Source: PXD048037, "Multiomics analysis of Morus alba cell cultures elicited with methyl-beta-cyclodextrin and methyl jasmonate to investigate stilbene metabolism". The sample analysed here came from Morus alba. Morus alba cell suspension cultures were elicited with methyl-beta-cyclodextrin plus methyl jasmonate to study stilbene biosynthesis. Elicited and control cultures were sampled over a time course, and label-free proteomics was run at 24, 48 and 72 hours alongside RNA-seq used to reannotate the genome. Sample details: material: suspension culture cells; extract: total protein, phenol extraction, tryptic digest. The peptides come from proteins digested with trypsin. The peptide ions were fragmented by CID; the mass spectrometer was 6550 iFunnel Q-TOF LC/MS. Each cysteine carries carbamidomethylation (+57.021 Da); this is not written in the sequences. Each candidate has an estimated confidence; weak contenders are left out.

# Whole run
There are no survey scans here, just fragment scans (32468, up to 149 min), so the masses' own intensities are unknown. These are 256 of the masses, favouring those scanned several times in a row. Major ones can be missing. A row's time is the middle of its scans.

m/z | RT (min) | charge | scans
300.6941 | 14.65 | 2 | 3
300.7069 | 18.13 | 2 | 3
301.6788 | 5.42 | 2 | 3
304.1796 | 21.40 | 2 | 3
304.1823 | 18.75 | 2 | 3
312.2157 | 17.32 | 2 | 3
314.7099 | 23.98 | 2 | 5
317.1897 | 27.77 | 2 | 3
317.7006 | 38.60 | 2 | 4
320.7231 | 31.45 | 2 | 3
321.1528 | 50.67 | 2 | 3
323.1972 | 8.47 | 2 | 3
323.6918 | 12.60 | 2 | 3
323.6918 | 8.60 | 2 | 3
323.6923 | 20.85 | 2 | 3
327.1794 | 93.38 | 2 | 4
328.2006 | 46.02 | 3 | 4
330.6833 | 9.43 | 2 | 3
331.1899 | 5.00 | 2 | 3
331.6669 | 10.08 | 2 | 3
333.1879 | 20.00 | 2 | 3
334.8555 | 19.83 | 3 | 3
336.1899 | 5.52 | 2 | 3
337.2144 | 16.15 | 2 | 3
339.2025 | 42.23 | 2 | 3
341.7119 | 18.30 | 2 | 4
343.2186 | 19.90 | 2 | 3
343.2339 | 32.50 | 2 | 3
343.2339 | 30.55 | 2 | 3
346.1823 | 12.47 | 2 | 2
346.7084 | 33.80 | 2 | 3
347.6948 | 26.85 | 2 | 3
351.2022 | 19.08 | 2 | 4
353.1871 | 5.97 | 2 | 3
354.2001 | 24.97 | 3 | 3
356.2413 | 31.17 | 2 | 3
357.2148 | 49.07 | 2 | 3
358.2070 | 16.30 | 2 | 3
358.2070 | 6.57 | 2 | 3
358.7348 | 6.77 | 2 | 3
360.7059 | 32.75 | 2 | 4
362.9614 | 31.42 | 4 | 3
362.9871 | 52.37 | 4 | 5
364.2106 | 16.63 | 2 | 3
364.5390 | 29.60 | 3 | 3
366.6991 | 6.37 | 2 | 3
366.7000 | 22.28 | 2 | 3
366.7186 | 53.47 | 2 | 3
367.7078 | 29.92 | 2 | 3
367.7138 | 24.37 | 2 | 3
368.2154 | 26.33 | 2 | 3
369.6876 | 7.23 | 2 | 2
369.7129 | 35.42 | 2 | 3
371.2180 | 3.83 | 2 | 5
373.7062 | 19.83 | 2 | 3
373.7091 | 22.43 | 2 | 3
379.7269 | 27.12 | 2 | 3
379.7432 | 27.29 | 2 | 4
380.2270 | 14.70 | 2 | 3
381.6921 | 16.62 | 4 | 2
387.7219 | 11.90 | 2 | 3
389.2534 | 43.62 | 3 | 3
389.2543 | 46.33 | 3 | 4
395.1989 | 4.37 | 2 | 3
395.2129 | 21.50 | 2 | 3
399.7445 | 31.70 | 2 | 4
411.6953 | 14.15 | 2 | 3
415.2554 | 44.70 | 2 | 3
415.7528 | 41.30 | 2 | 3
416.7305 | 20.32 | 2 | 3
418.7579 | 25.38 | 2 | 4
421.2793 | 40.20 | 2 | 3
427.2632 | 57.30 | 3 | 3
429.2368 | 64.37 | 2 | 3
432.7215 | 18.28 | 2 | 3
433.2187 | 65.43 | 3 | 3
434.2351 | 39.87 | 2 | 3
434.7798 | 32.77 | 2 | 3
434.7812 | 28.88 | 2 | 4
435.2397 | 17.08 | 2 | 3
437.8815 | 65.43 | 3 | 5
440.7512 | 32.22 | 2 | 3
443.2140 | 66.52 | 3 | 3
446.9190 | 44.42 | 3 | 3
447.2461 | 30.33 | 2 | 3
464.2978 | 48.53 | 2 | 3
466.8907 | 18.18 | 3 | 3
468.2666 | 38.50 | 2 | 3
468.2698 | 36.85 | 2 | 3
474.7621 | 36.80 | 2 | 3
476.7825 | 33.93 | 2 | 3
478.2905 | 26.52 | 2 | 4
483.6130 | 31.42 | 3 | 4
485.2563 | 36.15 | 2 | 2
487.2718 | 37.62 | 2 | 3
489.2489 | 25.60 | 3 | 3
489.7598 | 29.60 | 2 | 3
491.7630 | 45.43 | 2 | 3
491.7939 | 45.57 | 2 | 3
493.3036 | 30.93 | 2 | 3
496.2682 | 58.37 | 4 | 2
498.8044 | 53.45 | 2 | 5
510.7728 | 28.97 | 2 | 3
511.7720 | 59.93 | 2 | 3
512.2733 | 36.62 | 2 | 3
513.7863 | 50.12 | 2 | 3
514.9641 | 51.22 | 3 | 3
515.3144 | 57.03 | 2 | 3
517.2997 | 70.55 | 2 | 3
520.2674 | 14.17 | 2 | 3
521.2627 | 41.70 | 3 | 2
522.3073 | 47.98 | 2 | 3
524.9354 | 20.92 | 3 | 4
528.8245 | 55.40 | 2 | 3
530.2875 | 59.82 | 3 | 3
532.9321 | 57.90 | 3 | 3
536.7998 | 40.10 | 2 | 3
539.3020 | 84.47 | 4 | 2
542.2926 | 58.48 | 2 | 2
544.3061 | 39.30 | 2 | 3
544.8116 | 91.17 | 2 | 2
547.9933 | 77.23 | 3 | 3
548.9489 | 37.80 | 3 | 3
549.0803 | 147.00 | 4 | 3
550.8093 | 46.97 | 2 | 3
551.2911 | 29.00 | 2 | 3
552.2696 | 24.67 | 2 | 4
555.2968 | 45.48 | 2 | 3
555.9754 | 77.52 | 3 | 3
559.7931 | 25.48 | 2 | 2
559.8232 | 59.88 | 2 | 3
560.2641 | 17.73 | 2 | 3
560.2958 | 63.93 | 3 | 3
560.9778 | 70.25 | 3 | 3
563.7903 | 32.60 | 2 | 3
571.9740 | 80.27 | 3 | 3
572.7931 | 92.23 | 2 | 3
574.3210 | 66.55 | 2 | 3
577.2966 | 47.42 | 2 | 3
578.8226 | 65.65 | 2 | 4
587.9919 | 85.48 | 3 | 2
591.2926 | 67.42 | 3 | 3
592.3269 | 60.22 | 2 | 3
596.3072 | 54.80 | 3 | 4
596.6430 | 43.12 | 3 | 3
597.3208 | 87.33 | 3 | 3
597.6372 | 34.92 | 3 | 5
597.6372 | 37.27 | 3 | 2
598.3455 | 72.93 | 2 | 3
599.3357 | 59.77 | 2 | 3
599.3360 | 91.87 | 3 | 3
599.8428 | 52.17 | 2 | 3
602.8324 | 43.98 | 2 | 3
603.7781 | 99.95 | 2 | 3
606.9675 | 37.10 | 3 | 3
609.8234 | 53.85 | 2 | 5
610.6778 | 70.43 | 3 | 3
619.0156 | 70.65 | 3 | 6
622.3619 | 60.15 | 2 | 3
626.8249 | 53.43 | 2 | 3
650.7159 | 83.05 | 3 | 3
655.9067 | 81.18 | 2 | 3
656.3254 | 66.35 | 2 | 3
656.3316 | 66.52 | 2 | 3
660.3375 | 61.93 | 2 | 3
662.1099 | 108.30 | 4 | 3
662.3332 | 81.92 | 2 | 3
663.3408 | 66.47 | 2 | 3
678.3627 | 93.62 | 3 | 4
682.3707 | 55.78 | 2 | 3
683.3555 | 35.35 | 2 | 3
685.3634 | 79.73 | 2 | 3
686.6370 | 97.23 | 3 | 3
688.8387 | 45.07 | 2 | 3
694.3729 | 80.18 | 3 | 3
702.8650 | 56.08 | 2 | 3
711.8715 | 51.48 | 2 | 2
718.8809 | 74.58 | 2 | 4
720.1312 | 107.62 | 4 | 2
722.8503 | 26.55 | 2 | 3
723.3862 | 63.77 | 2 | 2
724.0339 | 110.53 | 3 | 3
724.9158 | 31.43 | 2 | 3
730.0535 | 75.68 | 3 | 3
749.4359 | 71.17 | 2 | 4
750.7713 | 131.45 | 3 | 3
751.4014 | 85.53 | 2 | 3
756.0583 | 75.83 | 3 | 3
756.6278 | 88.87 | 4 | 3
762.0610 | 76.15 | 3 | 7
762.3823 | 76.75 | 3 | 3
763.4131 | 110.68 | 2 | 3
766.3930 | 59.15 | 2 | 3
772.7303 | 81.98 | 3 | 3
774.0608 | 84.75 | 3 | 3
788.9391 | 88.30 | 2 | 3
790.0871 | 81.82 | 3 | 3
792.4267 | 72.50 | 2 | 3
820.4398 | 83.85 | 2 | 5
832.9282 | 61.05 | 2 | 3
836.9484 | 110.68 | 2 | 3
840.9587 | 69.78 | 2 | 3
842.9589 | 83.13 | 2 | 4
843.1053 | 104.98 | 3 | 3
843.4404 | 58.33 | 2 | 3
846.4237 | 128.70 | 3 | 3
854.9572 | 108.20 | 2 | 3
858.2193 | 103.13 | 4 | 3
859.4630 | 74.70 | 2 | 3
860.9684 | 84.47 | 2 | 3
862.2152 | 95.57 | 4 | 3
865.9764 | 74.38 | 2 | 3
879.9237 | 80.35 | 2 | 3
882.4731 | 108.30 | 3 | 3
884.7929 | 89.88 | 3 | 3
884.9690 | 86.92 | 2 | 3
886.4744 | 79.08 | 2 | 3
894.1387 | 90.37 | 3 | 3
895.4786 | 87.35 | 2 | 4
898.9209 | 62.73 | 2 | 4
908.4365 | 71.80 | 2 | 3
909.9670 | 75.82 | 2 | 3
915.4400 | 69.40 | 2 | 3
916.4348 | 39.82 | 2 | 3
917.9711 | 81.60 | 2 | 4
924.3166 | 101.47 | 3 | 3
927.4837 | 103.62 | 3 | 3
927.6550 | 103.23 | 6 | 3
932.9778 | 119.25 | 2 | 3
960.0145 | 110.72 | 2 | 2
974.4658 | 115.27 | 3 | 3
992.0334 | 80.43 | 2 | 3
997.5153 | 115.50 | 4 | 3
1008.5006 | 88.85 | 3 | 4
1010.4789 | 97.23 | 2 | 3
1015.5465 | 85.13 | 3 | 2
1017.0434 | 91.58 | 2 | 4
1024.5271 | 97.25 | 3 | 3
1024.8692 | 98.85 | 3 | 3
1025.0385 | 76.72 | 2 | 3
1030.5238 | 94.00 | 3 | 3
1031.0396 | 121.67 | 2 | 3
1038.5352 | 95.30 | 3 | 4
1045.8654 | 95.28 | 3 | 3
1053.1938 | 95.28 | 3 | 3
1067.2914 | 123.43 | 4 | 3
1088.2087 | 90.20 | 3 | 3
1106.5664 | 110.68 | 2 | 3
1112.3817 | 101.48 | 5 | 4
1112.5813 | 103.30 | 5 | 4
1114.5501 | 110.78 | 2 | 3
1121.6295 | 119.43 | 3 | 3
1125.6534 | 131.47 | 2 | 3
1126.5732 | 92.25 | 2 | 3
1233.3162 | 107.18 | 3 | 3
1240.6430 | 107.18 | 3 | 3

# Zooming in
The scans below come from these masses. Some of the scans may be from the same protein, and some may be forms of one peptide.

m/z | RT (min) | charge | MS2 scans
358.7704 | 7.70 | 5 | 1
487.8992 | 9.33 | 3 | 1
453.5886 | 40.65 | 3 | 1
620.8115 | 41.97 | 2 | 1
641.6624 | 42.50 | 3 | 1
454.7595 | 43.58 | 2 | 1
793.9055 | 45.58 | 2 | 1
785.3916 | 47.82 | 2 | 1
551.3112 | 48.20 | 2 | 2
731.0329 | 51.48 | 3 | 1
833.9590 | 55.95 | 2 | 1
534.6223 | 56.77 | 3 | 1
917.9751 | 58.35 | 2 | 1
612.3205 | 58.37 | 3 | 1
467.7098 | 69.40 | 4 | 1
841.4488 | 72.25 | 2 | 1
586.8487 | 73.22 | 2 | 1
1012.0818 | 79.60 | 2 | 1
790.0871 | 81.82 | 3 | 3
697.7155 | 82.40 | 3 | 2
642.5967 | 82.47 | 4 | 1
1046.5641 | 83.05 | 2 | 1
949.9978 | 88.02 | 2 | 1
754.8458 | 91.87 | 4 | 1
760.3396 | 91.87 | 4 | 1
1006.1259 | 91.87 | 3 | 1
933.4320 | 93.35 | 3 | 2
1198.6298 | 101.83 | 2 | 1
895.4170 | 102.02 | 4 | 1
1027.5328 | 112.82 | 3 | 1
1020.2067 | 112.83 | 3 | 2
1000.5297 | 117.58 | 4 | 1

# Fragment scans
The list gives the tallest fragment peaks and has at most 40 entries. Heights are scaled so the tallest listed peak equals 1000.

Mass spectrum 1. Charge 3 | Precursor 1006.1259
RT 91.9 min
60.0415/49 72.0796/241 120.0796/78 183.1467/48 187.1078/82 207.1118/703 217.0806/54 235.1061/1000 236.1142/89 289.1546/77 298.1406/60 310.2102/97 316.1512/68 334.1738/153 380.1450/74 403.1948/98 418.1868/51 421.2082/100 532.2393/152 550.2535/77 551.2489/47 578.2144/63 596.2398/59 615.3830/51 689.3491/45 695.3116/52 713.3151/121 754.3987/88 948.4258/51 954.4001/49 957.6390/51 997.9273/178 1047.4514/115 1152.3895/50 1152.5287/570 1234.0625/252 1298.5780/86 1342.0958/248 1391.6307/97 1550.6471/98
Peak labels:
72.0796	imm. V
120.0796	imm. F
187.1078	internal VS
207.1118	a2
217.0806	internal SE
235.1061	b2
298.1406	internal VSE-18
310.2102	internal PIV
316.1512	internal VSE
334.1738	b3
380.1450	internal SEY
403.1948	b4-18
421.2082	b4
532.2393	b5-18
550.2535	b5
695.3116	b6-18
713.3151	b6
948.4258	y7
954.4001	y15(2+)
997.9273	y16(2+)
1047.4514	y17(2+)
1152.5287	y19(2+)
1234.0625	y20(2+)
1298.5780	y21(2+)
1342.0958	y22(2+)
1391.6307	y23(2+)
1550.6471	y12
Ranking: {"SFVSEYPIVSIEDPFDQDDWEHYAK": "fairly high, 90%"}
Protein: phosphopyruvate hydratase (L484_003561, W9RDF9, Morus notabilis)

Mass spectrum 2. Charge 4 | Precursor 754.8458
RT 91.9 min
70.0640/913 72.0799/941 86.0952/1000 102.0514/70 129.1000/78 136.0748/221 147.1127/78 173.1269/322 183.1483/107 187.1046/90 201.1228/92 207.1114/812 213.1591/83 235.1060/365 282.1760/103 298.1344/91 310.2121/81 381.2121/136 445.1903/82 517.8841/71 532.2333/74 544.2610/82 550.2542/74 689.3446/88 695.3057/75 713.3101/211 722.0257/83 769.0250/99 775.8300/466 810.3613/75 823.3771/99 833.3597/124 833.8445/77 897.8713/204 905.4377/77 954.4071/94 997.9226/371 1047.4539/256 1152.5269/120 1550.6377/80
The same neutral mass as scan 1, at another charge and at about the same time. Recurring here: that scan's b2, b5, b6, y12, y15(2+), y16(2+), y17(2+) and y19(2+).
Peak labels:
70.0640	imm. P
72.0799	imm. V
86.0952	imm. L/I
136.0748	imm. Y
147.1127	y1
201.1228	y2-17
207.1114	a2
213.1591	internal IV
235.1060	b2
310.2121	internal PIV
381.2121	y3
445.1903	internal SIED
532.2333	y8(2+)
550.2542	b5
695.3057	b6-18
713.3101	b6
775.8300	y12(2+)
810.3613	b7
833.3597	y13(2+)
897.8713	y14(2+)
905.4377	b8-18
954.4071	y15(2+)
997.9226	y16(2+)
1047.4539	y17(2+)
1152.5269	y19(2+)
1550.6377	y12
Ranking: {"SFVSEYPIVSIEDPFDQDDWEHYAK": "high, 99%"}
Protein: phosphopyruvate hydratase (L484_003561, W9RDF9, Morus notabilis)

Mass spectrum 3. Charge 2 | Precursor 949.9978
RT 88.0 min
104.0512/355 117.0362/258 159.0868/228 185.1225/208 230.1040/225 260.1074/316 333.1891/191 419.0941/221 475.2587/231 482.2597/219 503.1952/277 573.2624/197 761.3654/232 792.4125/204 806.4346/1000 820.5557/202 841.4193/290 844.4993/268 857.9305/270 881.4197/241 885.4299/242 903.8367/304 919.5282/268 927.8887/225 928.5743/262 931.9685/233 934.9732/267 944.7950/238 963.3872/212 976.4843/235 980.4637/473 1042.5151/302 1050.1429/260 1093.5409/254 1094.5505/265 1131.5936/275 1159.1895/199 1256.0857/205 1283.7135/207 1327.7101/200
Peak labels:
104.0512	imm. M
482.2597	y4
573.2624	b5
792.4125	y14(2+)
806.4346	y8
857.9305	y15(2+)
919.5282	y9
980.4637	b8
1093.5409	b9
1094.5505	b9 isotope
Ranking: {"LAMQEFM[+15.9949]ILPVGASTFK": "medium, 80%", "LAM[+15.9949]QEFMILPVGASTFK": "very low, 10%"}
Protein: phosphopyruvate hydratase (L484_003561, W9RDF9, Morus notabilis)

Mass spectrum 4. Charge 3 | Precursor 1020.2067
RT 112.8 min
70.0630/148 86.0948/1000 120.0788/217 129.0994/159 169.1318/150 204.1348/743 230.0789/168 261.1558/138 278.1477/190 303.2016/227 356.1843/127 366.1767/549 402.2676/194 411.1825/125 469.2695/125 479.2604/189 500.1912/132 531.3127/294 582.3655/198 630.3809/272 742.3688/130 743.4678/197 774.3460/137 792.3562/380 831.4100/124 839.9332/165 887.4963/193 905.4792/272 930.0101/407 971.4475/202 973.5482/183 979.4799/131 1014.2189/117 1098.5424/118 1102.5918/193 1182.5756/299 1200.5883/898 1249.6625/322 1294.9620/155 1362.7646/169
Peak labels:
70.0630	imm. P
86.0948	imm. L/I
120.0788	imm. F
204.1348	y2
303.2016	y3
402.2676	y4
531.3127	y5
630.3809	y6
743.4678	y7
774.3460	b8-18
792.3562	b8
930.0101	y18(2+)
973.5482	y9
1014.2189	precursor-18(3+)
1102.5918	y10
1182.5756	b12-18
1200.5883	b12
1249.6625	y11
1362.7646	y12
Ranking: {"LGYGEQGSPPTIPGGATLIFETELVEVVGK": "fairly high, 90%"}
Protein: peptidylprolyl isomerase (L484_015820, W9RP68, Morus notabilis)

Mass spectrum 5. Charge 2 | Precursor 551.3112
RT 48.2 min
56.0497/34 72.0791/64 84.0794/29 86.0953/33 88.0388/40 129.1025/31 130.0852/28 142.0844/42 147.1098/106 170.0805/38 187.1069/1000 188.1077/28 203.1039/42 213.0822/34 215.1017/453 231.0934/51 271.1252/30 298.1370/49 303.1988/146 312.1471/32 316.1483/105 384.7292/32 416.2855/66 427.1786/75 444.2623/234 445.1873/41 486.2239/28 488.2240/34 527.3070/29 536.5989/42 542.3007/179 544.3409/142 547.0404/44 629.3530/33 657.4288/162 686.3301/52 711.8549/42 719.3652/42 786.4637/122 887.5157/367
Peak labels:
72.0791	imm. V
84.0794	imm. K-17
86.0953	imm. L/I
88.0388	a1
129.1025	y1-18
130.0852	y1-17
147.1098	y1
187.1069	a2
215.1017	b2
298.1370	b3-18
303.1988	y3
316.1483	b3
384.7292	y7-18(2+)
416.2855	y4
427.1786	b4-18
444.2623	y8(2+)
445.1873	b4
527.3070	y5-17
542.3007	precursor-18(2+)
544.3409	y5
657.4288	y6
686.3301	b6
786.4637	y7
887.5157	y8
Ranking: {"DVTELQIGVK": "high, 99%"}
Protein: peptidylprolyl isomerase (L484_015820, W9RP68, Morus notabilis)

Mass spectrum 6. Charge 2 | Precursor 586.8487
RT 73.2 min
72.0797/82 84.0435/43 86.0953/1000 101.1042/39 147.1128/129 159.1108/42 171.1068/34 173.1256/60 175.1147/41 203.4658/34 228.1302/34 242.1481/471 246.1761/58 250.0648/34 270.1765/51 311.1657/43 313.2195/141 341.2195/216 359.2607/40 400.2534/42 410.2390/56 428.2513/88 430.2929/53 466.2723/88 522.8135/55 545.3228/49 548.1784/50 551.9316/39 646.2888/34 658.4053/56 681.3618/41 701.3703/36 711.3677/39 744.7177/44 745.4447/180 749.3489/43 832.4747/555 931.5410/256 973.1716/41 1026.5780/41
Peak labels:
72.0797	imm. V
86.0953	imm. L/I
147.1128	y1
242.1481	b3
246.1761	y2
313.2195	a4
341.2195	b4
359.2607	y3
400.2534	a5
410.2390	b5-18
428.2513	b5
430.2929	y4
466.2723	y9(2+)
522.8135	y10(2+)
545.3228	y5
658.4053	y6
745.4447	y7
832.4747	y8
931.5410	y9
1026.5780	b11
Ranking: {"AGIVSSLDALVK": "high, 99%"}
Protein: protein disulfide-isomerase (L484_001906, W9R6P5, Morus notabilis)

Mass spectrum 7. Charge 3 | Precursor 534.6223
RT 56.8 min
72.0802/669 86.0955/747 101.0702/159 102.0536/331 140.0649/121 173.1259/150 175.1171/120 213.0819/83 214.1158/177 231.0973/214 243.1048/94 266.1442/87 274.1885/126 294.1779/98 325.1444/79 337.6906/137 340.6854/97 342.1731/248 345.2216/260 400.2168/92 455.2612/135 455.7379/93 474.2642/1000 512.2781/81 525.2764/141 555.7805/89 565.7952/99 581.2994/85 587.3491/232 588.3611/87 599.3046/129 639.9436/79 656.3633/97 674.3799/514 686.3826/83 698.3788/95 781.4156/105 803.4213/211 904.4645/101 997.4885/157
Peak labels:
72.0802	imm. V
86.0955	imm. L/I
101.0702	imm. Q
102.0536	imm. E
175.1171	y1
214.1158	b2
231.0973	internal TE
243.1048	internal NQ
274.1885	y2
294.1779	y5(2+)
325.1444	b3-17
337.6906	y6(2+)
342.1731	b3
345.2216	y3
455.2612	b4
474.2642	y4
512.2781	b5
565.7952	y11-17(2+)
581.2994	b6-18
587.3491	y5
599.3046	b6
656.3633	y6-18
674.3799	y6
698.3788	b7
781.4156	b8-18
803.4213	y7
904.4645	y8
997.4885	b10-18
Ranking: {"VNQIGSVTESIEAVR": "high, 99%"}
Protein: phosphopyruvate hydratase (L484_003561, W9RDF9, Morus notabilis)

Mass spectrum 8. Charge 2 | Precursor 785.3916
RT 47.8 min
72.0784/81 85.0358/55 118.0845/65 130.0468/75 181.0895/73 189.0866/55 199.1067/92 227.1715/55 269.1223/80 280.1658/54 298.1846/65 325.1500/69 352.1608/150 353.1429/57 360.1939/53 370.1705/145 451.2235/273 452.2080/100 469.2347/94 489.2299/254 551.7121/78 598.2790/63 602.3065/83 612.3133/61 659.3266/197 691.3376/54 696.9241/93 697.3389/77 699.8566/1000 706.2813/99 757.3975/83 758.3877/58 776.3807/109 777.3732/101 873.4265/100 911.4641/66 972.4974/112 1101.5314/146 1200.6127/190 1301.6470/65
Peak labels:
72.0784	imm. V
199.1067	internal PT
269.1223	b3
352.1608	b4-18
353.1429	b4-17
370.1705	b4
451.2235	b5-18
452.2080	b5-17
469.2347	b5
489.2299	y5
598.2790	b6
602.3065	y6
659.3266	y7
691.3376	y14-17(2+)
697.3389	b7
699.8566	y14(2+)
758.3877	y8
776.3807	precursor-18(2+)
873.4265	y9
911.4641	b9
972.4974	y10
1101.5314	y11
1200.6127	y12
1301.6470	y13
Ranking: {"GNPTVEVDVGLSN[-17.0265]GTK": "medium, 70%", "other": "very low, 30%"}
Protein: phosphopyruvate hydratase (L484_003561, W9RDF9, Morus notabilis), if the peptide is right

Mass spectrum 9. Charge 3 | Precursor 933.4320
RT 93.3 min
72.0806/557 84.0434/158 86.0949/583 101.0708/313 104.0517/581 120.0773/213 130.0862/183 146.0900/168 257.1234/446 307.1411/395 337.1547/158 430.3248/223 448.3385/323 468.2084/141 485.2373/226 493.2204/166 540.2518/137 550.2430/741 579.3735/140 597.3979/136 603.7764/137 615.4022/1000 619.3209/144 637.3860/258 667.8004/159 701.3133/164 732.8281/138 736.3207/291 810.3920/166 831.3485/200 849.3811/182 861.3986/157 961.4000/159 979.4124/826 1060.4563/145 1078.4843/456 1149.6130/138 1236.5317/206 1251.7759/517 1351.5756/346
Peak labels:
72.0806	imm. V
84.0434	imm. E-18
86.0949	imm. L/I
101.0708	a1
104.0517	imm. M
130.0862	y1-17
257.1234	internal QQ
307.1411	y2
493.2204	y3
550.2430	y4
701.3133	b6
732.8281	y12(2+)
736.3207	y5
831.3485	b7-17
961.4000	b8-18
979.4124	b8
1078.4843	b9
1236.5317	y10
1351.5756	y11
Ranking: {"QTEIDNFMVQQLDGTVNEWGWCK": "fairly high, 90%"}
Protein: phosphopyruvate hydratase (L484_003561, W9RDF9, Morus notabilis)

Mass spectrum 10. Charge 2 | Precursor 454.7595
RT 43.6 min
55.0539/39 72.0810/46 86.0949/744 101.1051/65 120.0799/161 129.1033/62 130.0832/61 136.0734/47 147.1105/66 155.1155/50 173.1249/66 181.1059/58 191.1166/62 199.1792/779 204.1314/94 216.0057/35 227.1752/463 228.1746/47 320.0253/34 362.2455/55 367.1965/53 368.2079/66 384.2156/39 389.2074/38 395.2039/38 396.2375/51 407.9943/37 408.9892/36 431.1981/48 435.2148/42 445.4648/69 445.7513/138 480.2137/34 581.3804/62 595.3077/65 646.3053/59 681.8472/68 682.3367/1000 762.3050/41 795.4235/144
Peak labels:
86.0949	imm. L/I
129.1033	y1-18
136.0734	imm. Y
147.1105	y1
199.1792	a2
204.1314	y2
227.1752	b2
367.1965	y3
389.2074	y7-18(2+)
445.7513	precursor-18(2+)
595.3077	y5
682.3367	y6
795.4235	y7
Ranking: {"ILSLDYGK": "high, 99%"}
Protein: Putative G3BP-like protein (L484_007006, W9RMT3, Morus notabilis)

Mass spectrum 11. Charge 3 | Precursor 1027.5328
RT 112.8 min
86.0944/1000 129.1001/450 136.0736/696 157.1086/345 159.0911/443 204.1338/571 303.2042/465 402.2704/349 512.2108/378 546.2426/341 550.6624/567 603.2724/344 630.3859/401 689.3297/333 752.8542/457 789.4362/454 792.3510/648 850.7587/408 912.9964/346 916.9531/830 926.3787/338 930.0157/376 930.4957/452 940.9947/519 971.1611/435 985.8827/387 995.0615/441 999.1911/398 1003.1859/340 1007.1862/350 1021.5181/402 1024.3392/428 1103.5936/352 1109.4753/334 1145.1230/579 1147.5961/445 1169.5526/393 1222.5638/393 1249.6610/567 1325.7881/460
Peak labels: none
Ranking: no reliable match

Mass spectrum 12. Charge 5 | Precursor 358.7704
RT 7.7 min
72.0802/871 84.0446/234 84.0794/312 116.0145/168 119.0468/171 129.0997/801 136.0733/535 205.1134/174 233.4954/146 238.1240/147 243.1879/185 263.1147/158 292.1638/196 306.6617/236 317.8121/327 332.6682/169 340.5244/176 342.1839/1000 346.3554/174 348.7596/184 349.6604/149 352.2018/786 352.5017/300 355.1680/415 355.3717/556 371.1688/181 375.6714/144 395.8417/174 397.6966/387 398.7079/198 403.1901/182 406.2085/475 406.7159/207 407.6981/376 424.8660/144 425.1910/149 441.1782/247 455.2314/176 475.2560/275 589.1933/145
Peak labels:
72.0802	imm. V
84.0446	imm. E-18
84.0794	imm. K-17
136.0733	imm. Y
292.1638	b2
306.6617	y5(2+)
342.1839	y6(2+)
355.1680	precursor-18(5+)
355.3717	precursor-17(5+)
397.6966	y7-17(2+)
406.2085	y7(2+)
424.8660	y11(3+)
475.2560	y4
Ranking: {"YKPESCDVQAHKGDR": "fairly high, 90%"}
Protein: peptidylprolyl isomerase (L484_015820, W9RP68, Morus notabilis)

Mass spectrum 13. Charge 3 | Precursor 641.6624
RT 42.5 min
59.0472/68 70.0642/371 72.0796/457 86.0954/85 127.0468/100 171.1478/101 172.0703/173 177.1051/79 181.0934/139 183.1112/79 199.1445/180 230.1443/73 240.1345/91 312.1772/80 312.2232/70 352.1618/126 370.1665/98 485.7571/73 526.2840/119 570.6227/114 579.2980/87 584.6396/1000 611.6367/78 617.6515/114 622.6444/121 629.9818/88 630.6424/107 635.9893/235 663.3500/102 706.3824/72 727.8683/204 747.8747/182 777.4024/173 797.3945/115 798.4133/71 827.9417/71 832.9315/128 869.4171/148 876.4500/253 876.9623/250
Peak labels: none
Ranking: unidentified

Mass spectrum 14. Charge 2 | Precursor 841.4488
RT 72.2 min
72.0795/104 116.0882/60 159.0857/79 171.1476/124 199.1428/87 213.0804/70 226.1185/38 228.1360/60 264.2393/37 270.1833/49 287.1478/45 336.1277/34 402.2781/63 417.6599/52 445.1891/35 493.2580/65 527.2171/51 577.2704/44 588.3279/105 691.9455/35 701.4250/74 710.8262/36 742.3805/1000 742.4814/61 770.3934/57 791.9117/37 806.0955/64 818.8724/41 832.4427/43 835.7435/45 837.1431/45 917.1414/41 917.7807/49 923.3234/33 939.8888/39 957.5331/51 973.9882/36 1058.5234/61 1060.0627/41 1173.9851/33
Peak labels:
72.0795	imm. V
171.1476	a2
199.1428	b2
402.2781	y4
588.3279	y6
701.4250	y7
742.3805	y13(2+)
791.9117	y14(2+)
832.4427	precursor-18(2+)
957.5331	y9
Ranking: {"VVPDWQQQLGEALAK": "fairly high, 90%"}
Protein: HMA6 protein (HMA6, A0A455LMW5, Morus alba)

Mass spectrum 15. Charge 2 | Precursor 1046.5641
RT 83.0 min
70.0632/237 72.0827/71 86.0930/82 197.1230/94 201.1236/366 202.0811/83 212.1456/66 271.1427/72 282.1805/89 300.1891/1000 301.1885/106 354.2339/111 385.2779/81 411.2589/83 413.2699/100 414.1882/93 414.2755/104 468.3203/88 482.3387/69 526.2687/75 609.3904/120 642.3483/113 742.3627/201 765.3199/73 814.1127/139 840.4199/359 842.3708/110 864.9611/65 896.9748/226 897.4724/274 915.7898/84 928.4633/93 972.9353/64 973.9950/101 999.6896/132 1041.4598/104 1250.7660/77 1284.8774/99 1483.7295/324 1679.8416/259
Peak labels:
70.0632	imm. P
72.0827	imm. V
86.0930	imm. L/I
201.1236	b2
202.0811	internal GGS
282.1805	b3-18
300.1891	b3
385.2779	a4
413.2699	b4
526.2687	y5
609.3904	b6
742.3627	y15(2+)
840.4199	y17(2+)
842.3708	y9
896.9748	y18(2+)
897.4724	y18(2+) isotope
1250.7660	b12
1483.7295	y15
1679.8416	y17
Ranking: {"SLVLPVPAFNVIN[+0.9840]GGSHAGNK": "medium, 75%", "other": "very low, 25%"}
Protein: phosphopyruvate hydratase (L484_003561, W9RDF9, Morus notabilis), if the peptide is right

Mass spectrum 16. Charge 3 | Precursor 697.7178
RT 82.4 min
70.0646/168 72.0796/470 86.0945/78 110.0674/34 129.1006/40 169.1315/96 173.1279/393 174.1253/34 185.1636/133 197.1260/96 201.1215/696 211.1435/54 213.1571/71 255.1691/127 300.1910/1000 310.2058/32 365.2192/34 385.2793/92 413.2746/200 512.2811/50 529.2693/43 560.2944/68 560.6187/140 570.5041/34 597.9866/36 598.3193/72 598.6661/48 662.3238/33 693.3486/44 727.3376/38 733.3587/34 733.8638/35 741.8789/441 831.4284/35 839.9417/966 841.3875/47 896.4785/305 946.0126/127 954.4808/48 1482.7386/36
Peak labels:
70.0646	imm. P
72.0796	imm. V
86.0945	imm. L/I
129.1006	y1-18
169.1315	internal PV-28
173.1279	a2
185.1636	internal LV-28
197.1260	internal PV
201.1215	b2
211.1435	internal LP
213.1571	internal LV
300.1910	b3
365.2192	internal PVPA
385.2793	a4
413.2746	b4
597.9866	y18(3+)
598.3193	y18(3+) isotope
693.3486	y14(2+)
727.3376	y8
733.3587	y15-17(2+)
733.8638	y15-17(2+) isotope
741.8789	y15(2+)
831.4284	y17-17(2+)
839.9417	y17(2+)
841.3875	y9
896.4785	y18(2+)
946.0126	y19(2+)
954.4808	y10
1482.7386	y15
Ranking: {"SLVLPVPAFNVINGGSHAGNK": "fairly high, 90%"}
Protein: phosphopyruvate hydratase (L484_003561, W9RDF9, Morus notabilis)

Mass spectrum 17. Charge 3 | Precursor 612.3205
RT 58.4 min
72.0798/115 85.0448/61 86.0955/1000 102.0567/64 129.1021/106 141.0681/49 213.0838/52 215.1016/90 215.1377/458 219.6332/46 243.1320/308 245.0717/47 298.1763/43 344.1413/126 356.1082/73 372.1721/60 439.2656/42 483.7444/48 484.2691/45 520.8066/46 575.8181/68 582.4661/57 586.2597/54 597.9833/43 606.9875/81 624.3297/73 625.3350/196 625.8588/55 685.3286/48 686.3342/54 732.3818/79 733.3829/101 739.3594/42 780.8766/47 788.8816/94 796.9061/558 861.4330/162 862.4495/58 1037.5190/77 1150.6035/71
Peak labels:
72.0798	imm. V
86.0955	imm. L/I
129.1021	y1-18
215.1016	internal DV
215.1377	a2
219.6332	y3(2+)
243.1320	b2
344.1413	internal EDV
372.1721	b3
483.7444	y8(2+)
575.8181	y10(2+)
586.2597	b5
624.3297	y5
625.3350	y11(2+)
685.3286	b6
732.3818	y13(2+)
739.3594	y6
796.9061	y14(2+)
861.4330	y15(2+)
1037.5190	y9
1150.6035	y10
Ranking: {"LEEDVVIANLDADKYK": "high, 99%"}
Protein: protein disulfide-isomerase (L484_001906, W9R6P5, Morus notabilis)

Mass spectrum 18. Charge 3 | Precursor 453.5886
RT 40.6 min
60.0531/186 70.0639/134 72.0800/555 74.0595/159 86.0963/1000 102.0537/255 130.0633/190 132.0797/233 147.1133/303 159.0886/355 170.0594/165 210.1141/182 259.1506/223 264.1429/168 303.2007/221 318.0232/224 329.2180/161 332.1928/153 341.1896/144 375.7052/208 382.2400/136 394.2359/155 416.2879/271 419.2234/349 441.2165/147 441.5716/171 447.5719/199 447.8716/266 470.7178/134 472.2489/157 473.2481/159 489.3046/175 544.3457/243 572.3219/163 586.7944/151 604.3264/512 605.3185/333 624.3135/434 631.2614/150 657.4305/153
Against scan 5, the neutral mass is about 257.14 Da heavier. Shared peaks include scan 5's y1, y3, y4, y5 and y6. Moved by the same mass: that scan's b2 to 472.2489 (b4 here).
Peak labels:
72.0800	imm. V
74.0595	y1(2+)
86.0963	imm. L/I
102.0537	imm. E
147.1133	y1
303.2007	y3
329.2180	y6(2+)
416.2879	y4
472.2489	b4
544.3457	y5
657.4305	y6
Ranking: {"TRDVTELQIGVK": "fairly high, 90%"}
Protein: peptidylprolyl isomerase (L484_015820, W9RP68, Morus notabilis)

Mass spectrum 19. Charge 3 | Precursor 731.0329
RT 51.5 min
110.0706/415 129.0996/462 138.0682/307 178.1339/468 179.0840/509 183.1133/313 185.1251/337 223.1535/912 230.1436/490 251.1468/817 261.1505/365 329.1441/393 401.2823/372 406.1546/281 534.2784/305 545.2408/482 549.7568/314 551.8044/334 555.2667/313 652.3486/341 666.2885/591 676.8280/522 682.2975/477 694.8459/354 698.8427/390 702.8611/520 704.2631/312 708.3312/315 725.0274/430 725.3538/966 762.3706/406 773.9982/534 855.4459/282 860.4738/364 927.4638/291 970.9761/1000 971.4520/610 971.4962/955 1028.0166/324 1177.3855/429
Peak labels:
110.0706	imm. H
223.1535	a2
251.1468	b2
401.2823	y3
545.2408	b10(2+)
551.8044	y9(2+)
708.3312	b13-18(2+)
725.0274	precursor-18(3+)
725.3538	precursor-17(3+)
855.4459	y7-18
927.4638	y16(2+)
970.9761	y17(2+)
Ranking: {"HLSATYDTAETKDDIELLR": "low, 60%", "other": "low, 40%"}
Protein: Probable bifunctional methylthioribulose-1-phosphate dehydratase/enolase-phosphatase E1 (L484_011320, W9R946, Morus notabilis), if the peptide is right

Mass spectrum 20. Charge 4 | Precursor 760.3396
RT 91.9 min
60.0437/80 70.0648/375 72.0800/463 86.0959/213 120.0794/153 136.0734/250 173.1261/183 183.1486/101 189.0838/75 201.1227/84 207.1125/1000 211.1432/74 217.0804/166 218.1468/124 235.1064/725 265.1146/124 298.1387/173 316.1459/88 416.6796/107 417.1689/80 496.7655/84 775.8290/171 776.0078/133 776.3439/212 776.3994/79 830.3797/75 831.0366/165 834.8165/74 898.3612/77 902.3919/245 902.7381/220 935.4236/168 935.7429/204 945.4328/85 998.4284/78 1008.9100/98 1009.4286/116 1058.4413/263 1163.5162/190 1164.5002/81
Peak labels: none
Ranking: not identified

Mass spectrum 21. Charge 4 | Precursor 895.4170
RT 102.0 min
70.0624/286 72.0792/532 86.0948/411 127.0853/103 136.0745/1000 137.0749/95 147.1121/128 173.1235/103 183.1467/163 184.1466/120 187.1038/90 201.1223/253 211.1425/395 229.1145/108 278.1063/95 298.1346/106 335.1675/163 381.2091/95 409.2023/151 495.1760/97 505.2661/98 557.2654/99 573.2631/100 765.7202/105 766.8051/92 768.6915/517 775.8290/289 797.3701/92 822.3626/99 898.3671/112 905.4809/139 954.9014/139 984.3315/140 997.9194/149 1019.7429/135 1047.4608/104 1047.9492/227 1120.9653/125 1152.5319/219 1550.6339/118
Peak labels:
70.0624	imm. P
72.0792	imm. V
86.0948	imm. L/I
136.0745	imm. Y
147.1121	y1
183.1467	internal PI-28
201.1223	a2
211.1425	internal PI
229.1145	b2
335.1675	internal YK[+43.0058]
381.2091	y3
768.6915	y19(3+)
775.8290	y12(2+)
797.3701	b6
997.9194	y16(2+)
1047.4608	y17(2+)
1152.5319	y19(2+)
1550.6339	y12
Ranking: {"DLYK[+43.0058]SFVSEYPIVSIEDPFDQDDWEHYAK": "very low, 35%", "other": "medium, 65%"}
Protein: phosphopyruvate hydratase (L484_003561, W9RDF9, Morus notabilis), if the peptide is right

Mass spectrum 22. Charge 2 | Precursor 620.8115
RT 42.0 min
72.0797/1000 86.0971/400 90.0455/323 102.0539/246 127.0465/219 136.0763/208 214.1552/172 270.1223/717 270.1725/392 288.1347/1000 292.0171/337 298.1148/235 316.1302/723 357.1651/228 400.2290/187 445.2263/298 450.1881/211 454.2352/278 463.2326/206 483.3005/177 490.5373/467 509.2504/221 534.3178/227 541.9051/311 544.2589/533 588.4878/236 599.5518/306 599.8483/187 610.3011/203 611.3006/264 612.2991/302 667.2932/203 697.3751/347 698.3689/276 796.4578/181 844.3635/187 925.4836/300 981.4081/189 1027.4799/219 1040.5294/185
Peak labels:
72.0797	imm. V
86.0971	imm. L/I
102.0539	imm. E
136.0763	imm. Y
288.1347	a3
316.1302	b3
454.2352	y7-18(2+)
534.3178	y4
612.2991	precursor-17(2+)
697.3751	y5
796.4578	y6
844.3635	b7
925.4836	y7
981.4081	b8
Ranking: {"[+27.9949]-MGVEVYHHLK": "medium, 75%", "other": "very low, 25%"}
Protein: phosphopyruvate hydratase (L484_003561, W9RDF9, Morus notabilis), if the peptide is right

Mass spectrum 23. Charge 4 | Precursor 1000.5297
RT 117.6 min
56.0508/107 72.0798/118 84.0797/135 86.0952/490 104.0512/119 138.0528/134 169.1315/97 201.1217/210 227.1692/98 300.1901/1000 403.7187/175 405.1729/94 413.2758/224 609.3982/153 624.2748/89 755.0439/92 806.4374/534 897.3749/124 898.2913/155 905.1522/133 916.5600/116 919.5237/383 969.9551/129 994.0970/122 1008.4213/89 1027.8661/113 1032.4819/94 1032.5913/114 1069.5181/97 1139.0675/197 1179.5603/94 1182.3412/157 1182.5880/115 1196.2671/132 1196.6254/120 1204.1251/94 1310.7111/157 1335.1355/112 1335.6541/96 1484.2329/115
Peak labels:
72.0798	imm. V
84.0797	imm. K-17
86.0952	imm. L/I
104.0512	imm. M
201.1217	b2
300.1901	b3
403.7187	y8(2+)
405.1729	internal QEF
413.2758	b4
609.3982	b6
806.4374	y8
919.5237	y9
1032.5913	y10
1196.2671	y34(3+)
1310.7111	y12
1484.2329	b28(2+)
Ranking: {"SLVLPVPAFNVINGGS[+27.9949]HAGNKLAM[+15.9949]QEFMILPVGASTFK": "very low, 25%", "other": "medium, 75%"}
Protein: phosphopyruvate hydratase (L484_003561, W9RDF9, Morus notabilis), if the peptide is right

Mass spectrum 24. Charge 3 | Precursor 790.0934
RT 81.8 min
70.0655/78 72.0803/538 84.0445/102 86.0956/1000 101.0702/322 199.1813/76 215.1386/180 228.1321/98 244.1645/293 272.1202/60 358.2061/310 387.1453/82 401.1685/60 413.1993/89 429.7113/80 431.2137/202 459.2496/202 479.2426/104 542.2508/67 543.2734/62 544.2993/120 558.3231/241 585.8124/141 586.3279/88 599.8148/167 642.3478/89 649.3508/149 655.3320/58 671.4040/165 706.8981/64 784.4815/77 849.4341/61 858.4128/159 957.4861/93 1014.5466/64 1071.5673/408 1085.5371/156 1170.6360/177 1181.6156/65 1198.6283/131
Peak labels:
70.0655	imm. P
72.0803	imm. V
84.0445	imm. E-18
86.0956	imm. L/I
101.0702	imm. Q
215.1386	b2
228.1321	internal QV
244.1645	y2
358.2061	y3
401.1685	internal GDDL
413.1993	b4-18
431.2137	b4
459.2496	y4
544.2993	b5
558.3231	y5
585.8124	y11(2+)
671.4040	y6
784.4815	y7
858.4128	b8
957.4861	b9
1014.5466	y9
1071.5673	y10
1085.5371	b10
1170.6360	y11
1181.6156	b11-17
1198.6283	b11
Ranking: {"LTSEIGEQVQIVGDDLLVTNPK": "high, 99%"}
Protein: phosphopyruvate hydratase (L484_003561, W9RDF9, Morus notabilis)

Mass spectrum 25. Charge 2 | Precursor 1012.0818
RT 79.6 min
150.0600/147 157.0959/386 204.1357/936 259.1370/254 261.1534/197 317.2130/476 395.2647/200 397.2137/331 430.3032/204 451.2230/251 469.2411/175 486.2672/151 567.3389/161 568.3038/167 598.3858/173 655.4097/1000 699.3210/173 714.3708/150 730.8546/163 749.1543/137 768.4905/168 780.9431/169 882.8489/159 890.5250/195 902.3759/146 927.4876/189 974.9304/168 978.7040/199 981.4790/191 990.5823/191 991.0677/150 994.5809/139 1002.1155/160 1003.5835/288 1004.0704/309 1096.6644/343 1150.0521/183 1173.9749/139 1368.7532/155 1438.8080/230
Peak labels:
157.0959	b2
204.1357	y2
259.1370	internal SK[+43.0058]
317.2130	y3
395.2647	internal PALI
397.2137	b4-18
430.3032	y4
469.2411	b5-17
486.2672	b5
568.3038	b6-17
598.3858	y6
655.4097	y7
714.3708	b7
768.4905	y8
890.5250	y17(2+)
927.4876	b9
1003.5835	precursor-17(2+)
1096.6644	y11
1368.7532	b13
1438.8080	y14
Ranking: {"GVSK[+43.0058]AVENVNTIIGPALIGK": "fairly high, 85%", "other": "very low, 15%"}
Protein: phosphopyruvate hydratase (L484_003561, W9RDF9, Morus notabilis)

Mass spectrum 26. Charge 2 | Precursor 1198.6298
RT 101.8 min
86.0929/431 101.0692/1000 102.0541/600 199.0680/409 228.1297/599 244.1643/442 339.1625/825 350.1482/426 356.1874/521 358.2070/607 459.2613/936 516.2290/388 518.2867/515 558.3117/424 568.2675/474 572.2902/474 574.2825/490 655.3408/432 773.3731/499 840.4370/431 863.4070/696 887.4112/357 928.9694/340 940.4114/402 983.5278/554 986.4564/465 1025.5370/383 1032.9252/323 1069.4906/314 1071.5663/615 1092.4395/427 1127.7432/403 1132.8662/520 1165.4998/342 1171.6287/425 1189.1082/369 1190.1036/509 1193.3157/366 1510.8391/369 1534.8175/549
Peak labels:
101.0692	imm. Q
102.0541	imm. E
244.1643	y2
358.2070	y3
572.2902	b5
1025.5370	y19-17(2+)
1071.5663	y10
1190.1036	precursor-17(2+)
1510.8391	y14
Ranking: {"LTS[+27.9949]EIGEQVQIVGDDLLVTNPK": "very low, 15%", "[+27.9949]-LTSEIGEQVQIVGDDLLVTNPK": "very low, 15%", "LT[+27.9949]SEIGEQVQIVGDDLLVTNPK": "very low, 5%", "other": "medium, 65%"}
Protein: phosphopyruvate hydratase (L484_003561, W9RDF9, Morus notabilis), if the peptide is right

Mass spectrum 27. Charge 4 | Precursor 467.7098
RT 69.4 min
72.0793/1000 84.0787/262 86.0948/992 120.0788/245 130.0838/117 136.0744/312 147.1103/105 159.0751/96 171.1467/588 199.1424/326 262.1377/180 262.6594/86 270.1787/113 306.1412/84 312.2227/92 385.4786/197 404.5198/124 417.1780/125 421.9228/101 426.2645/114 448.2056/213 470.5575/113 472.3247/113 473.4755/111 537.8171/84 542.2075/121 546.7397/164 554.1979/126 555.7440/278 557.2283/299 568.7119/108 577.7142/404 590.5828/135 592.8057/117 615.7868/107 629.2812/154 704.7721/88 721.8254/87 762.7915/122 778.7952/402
Peak labels:
72.0793	imm. V
84.0787	imm. K-17
86.0948	imm. L/I
120.0788	imm. F
130.0838	y1-17
136.0744	imm. Y
147.1103	y1
159.0751	internal AS
171.1467	a2
199.1424	b2
262.1377	y2
270.1787	internal VIG
306.1412	y5(2+)
312.2227	b3
417.1780	internal IGMD
448.2056	y4
542.2075	y9(2+)
568.7119	y10-18(2+)
577.7142	y10(2+)
778.7952	y14(2+)
Ranking: {"VVIGMDVAASEFYGEDK and a calcium ion in place of two protons (+37.947 Da), position not fixed by the fragments": "fairly high, 90%"}
Protein: phosphopyruvate hydratase (L484_003561, W9RDF9, Morus notabilis)

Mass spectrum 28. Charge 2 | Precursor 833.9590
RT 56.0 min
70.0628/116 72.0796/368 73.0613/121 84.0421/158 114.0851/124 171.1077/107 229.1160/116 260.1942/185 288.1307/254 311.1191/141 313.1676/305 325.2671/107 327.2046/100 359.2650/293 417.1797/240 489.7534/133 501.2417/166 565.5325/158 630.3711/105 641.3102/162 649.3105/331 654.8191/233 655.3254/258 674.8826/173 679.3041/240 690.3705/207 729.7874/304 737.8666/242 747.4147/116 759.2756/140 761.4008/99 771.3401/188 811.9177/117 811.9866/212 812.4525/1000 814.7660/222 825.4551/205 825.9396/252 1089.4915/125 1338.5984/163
Peak labels: none
Ranking: unknown

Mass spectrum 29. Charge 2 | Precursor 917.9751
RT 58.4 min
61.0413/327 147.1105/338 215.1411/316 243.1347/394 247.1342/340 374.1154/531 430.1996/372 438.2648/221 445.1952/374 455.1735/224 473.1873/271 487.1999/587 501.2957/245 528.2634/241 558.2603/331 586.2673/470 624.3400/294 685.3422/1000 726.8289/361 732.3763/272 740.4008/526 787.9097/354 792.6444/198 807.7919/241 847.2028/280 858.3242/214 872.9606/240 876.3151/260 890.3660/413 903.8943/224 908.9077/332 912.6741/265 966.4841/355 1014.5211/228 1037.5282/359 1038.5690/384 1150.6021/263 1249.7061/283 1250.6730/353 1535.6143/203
The same neutral mass as scan 17, at another charge and at about the same time. The peaks in common include that scan's b2, b5, b6, y5, y9, y10 and y13(2+).
Peak labels:
147.1105	y1
215.1411	a2
243.1347	b2
374.1154	internal EED
438.2648	y3
473.1873	internal EEDV
487.1999	b4
586.2673	b5
624.3400	y5
685.3422	b6
732.3763	y13(2+)
787.9097	y14-18(2+)
966.4841	y8
1037.5282	y9
1150.6021	y10
Ranking: {"LEEDVVIANLDADKYK": "high, 99%"}
Protein: protein disulfide-isomerase (L484_001906, W9R6P5, Morus notabilis)

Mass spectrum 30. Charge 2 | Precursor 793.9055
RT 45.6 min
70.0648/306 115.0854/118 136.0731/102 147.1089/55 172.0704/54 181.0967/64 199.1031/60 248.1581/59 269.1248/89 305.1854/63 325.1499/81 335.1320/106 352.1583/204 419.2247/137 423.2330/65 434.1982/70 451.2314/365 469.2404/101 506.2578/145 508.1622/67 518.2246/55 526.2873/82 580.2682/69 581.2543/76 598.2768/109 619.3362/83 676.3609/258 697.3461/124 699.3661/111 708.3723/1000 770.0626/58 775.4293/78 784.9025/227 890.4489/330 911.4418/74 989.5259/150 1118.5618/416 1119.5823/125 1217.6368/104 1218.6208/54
Peak labels:
70.0648	imm. P
172.0704	b2
248.1581	y2
269.1248	b3
305.1854	y3
352.1583	b4-18
419.2247	y4
451.2314	b5-18
469.2404	b5
506.2578	y5
526.2873	internal PTVEV
580.2682	b6-18
581.2543	b6-17
598.2768	b6
619.3362	y6
676.3609	y7
697.3461	b7
699.3661	y14-18(2+)
708.3723	y14(2+)
775.4293	y8
784.9025	precursor-18(2+)
890.4489	y9
911.4418	b9
989.5259	y10
1118.5618	y11
1217.6368	y12
Ranking: {"GNPTVEVDVGLSNGTK": "high, 99%"}
Protein: phosphopyruvate hydratase (L484_003561, W9RDF9, Morus notabilis)

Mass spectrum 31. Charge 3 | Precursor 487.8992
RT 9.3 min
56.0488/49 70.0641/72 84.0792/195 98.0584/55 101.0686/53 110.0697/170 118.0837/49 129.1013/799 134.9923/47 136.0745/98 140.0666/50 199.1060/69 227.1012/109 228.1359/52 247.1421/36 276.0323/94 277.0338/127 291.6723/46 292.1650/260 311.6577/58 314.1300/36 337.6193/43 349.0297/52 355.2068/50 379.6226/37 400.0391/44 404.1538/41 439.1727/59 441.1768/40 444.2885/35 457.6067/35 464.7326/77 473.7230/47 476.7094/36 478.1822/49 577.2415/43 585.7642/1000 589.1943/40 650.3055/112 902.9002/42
Peak labels:
70.0641	imm. P
110.0697	imm. H
129.1013	y1-18
136.0745	imm. Y
291.6723	y5(2+)
292.1650	b2
355.2068	y3
577.2415	y10-17(2+)
585.7642	y10(2+)
589.1943	internal PESCD
Ranking: {"YKPESCDVQAHK": "fairly high, 90%"}
Protein: peptidylprolyl isomerase (L484_015820, W9RP68, Morus notabilis)

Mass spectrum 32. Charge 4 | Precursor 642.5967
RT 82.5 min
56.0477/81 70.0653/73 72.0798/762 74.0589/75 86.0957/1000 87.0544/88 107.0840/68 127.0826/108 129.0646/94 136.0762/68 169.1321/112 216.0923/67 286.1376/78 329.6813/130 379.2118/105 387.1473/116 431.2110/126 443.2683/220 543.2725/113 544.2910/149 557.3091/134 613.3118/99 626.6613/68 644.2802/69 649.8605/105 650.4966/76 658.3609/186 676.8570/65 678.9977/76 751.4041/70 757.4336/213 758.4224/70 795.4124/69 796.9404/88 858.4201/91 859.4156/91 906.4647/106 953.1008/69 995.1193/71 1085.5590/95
Peak labels:
70.0653	imm. P
72.0798	imm. V
74.0589	imm. T
86.0957	imm. L/I
87.0544	imm. N
329.6813	y5(2+)
379.2118	y6(2+)
387.1473	internal VGDD
431.2110	b4
443.2683	y3
544.2910	b5
557.3091	y4
658.3609	y5
676.8570	y12-17(2+)
757.4336	y6
796.9404	y14-18(2+)
858.4201	b8
859.4156	b8 isotope
1085.5590	b10
Ranking: {"LTSEIGEQVQIVGDDLLVTNPK[+43.0058]R": "low, 40%", "other": "low, 60%"}
Protein: phosphopyruvate hydratase (L484_003561, W9RDF9, Morus notabilis), if the peptide is right

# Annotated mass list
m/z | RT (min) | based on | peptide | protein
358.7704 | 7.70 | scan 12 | YKPESCDVQAHKGDR | peptidylprolyl isomerase (W9RP68)
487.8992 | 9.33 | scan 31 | YKPESCDVQAHK | peptidylprolyl isomerase (W9RP68)
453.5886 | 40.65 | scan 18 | TRDVTELQIGVK | peptidylprolyl isomerase (W9RP68)
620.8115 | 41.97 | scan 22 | [+27.9949]-MGVEVYHHLK (uncertain) | phosphopyruvate hydratase (W9RDF9), if the peptide is right
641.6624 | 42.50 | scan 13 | unassigned | -
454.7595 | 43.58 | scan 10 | ILSLDYGK | Putative G3BP-like protein (W9RMT3)
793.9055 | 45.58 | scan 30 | GNPTVEVDVGLSNGTK | phosphopyruvate hydratase (W9RDF9)
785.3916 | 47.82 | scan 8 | GNPTVEVDVGLSN[-17.0265]GTK (uncertain) | phosphopyruvate hydratase (W9RDF9), if the peptide is right
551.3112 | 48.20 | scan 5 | DVTELQIGVK | peptidylprolyl isomerase (W9RP68)
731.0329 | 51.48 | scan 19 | HLSATYDTAETKDDIELLR (uncertain) | Probable bifunctional methylthioribulose-1-phosphate dehydratase/enolase-phosphatase E1 (W9R946), if the peptide is right
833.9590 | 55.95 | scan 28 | unassigned | -
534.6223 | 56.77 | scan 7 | VNQIGSVTESIEAVR | phosphopyruvate hydratase (W9RDF9)
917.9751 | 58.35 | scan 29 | LEEDVVIANLDADKYK | protein disulfide-isomerase (W9R6P5)
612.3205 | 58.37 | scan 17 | LEEDVVIANLDADKYK | protein disulfide-isomerase (W9R6P5)
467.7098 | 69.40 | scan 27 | VVIGMDVAASEFYGEDK and a calcium ion in place of two protons (+37.947 Da), position not fixed by the fragments | phosphopyruvate hydratase (W9RDF9)
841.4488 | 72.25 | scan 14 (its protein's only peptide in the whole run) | VVPDWQQQLGEALAK | HMA6 (rests on one peptide)
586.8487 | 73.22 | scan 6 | AGIVSSLDALVK | protein disulfide-isomerase (W9R6P5)
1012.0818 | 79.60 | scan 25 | GVSK[+43.0058]AVENVNTIIGPALIGK | phosphopyruvate hydratase (W9RDF9)
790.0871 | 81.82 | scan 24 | LTSEIGEQVQIVGDDLLVTNPK | phosphopyruvate hydratase (W9RDF9)
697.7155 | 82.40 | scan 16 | SLVLPVPAFNVINGGSHAGNK | phosphopyruvate hydratase (W9RDF9)
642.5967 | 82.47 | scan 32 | LTSEIGEQVQIVGDDLLVTNPK[+43.0058]R (only a guess) | phosphopyruvate hydratase (W9RDF9), if the peptide is right
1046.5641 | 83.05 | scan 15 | SLVLPVPAFNVIN[+0.9840]GGSHAGNK (uncertain) | phosphopyruvate hydratase (W9RDF9), if the peptide is right
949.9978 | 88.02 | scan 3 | LAMQEFM[+15.9949]ILPVGASTFK (site uncertain) | phosphopyruvate hydratase (W9RDF9)
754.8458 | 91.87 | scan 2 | SFVSEYPIVSIEDPFDQDDWEHYAK | phosphopyruvate hydratase (W9RDF9)
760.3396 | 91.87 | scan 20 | unassigned | -
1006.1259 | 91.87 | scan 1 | SFVSEYPIVSIEDPFDQDDWEHYAK | phosphopyruvate hydratase (W9RDF9)
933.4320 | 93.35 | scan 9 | QTEIDNFMVQQLDGTVNEWGWCK | phosphopyruvate hydratase (W9RDF9)
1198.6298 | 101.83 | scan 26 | LTS[+27.9949]EIGEQVQIVGDDLLVTNPK (only a guess) | phosphopyruvate hydratase (W9RDF9), if the peptide is right
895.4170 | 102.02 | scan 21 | DLYK[+43.0058]SFVSEYPIVSIEDPFDQDDWEHYAK (only a guess) | phosphopyruvate hydratase (W9RDF9), if the peptide is right
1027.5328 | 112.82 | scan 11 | unassigned | -
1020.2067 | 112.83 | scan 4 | LGYGEQGSPPTIPGGATLIFETELVEVVGK | peptidylprolyl isomerase (W9RP68)
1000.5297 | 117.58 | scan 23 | SLVLPVPAFNVINGGS[+27.9949]HAGNKLAM[+15.9949]QEFMILPVGASTFK (only a guess) | phosphopyruvate hydratase (W9RDF9), if the peptide is right

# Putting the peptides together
- Scans 1, 2, 3, 7, 9, 16, 24, 25, 27 and 30: 9 peptides of phosphopyruvate hydratase (L484_003561, W9RDF9, Morus notabilis). These scans cover residues 17-32, 62-81, 86-108, 147-184, 245-261, 289-335 and 353-367 of its 444 residues. Scans 8, 15, 21, 22, 23, 26 and 32 may belong here too.
- Scans 4, 5, 12, 18 and 31: 5 peptides of peptidylprolyl isomerase (L484_015820, W9RP68, Morus notabilis). These scans cover residues 26-52 and 111-140 of its 152 residues.
- Scans 6, 17 and 29: 2 peptides of protein disulfide-isomerase (L484_001906, W9R6P5, Morus notabilis). These scans cover residues 192-207 and 265-276 of its 360 residues.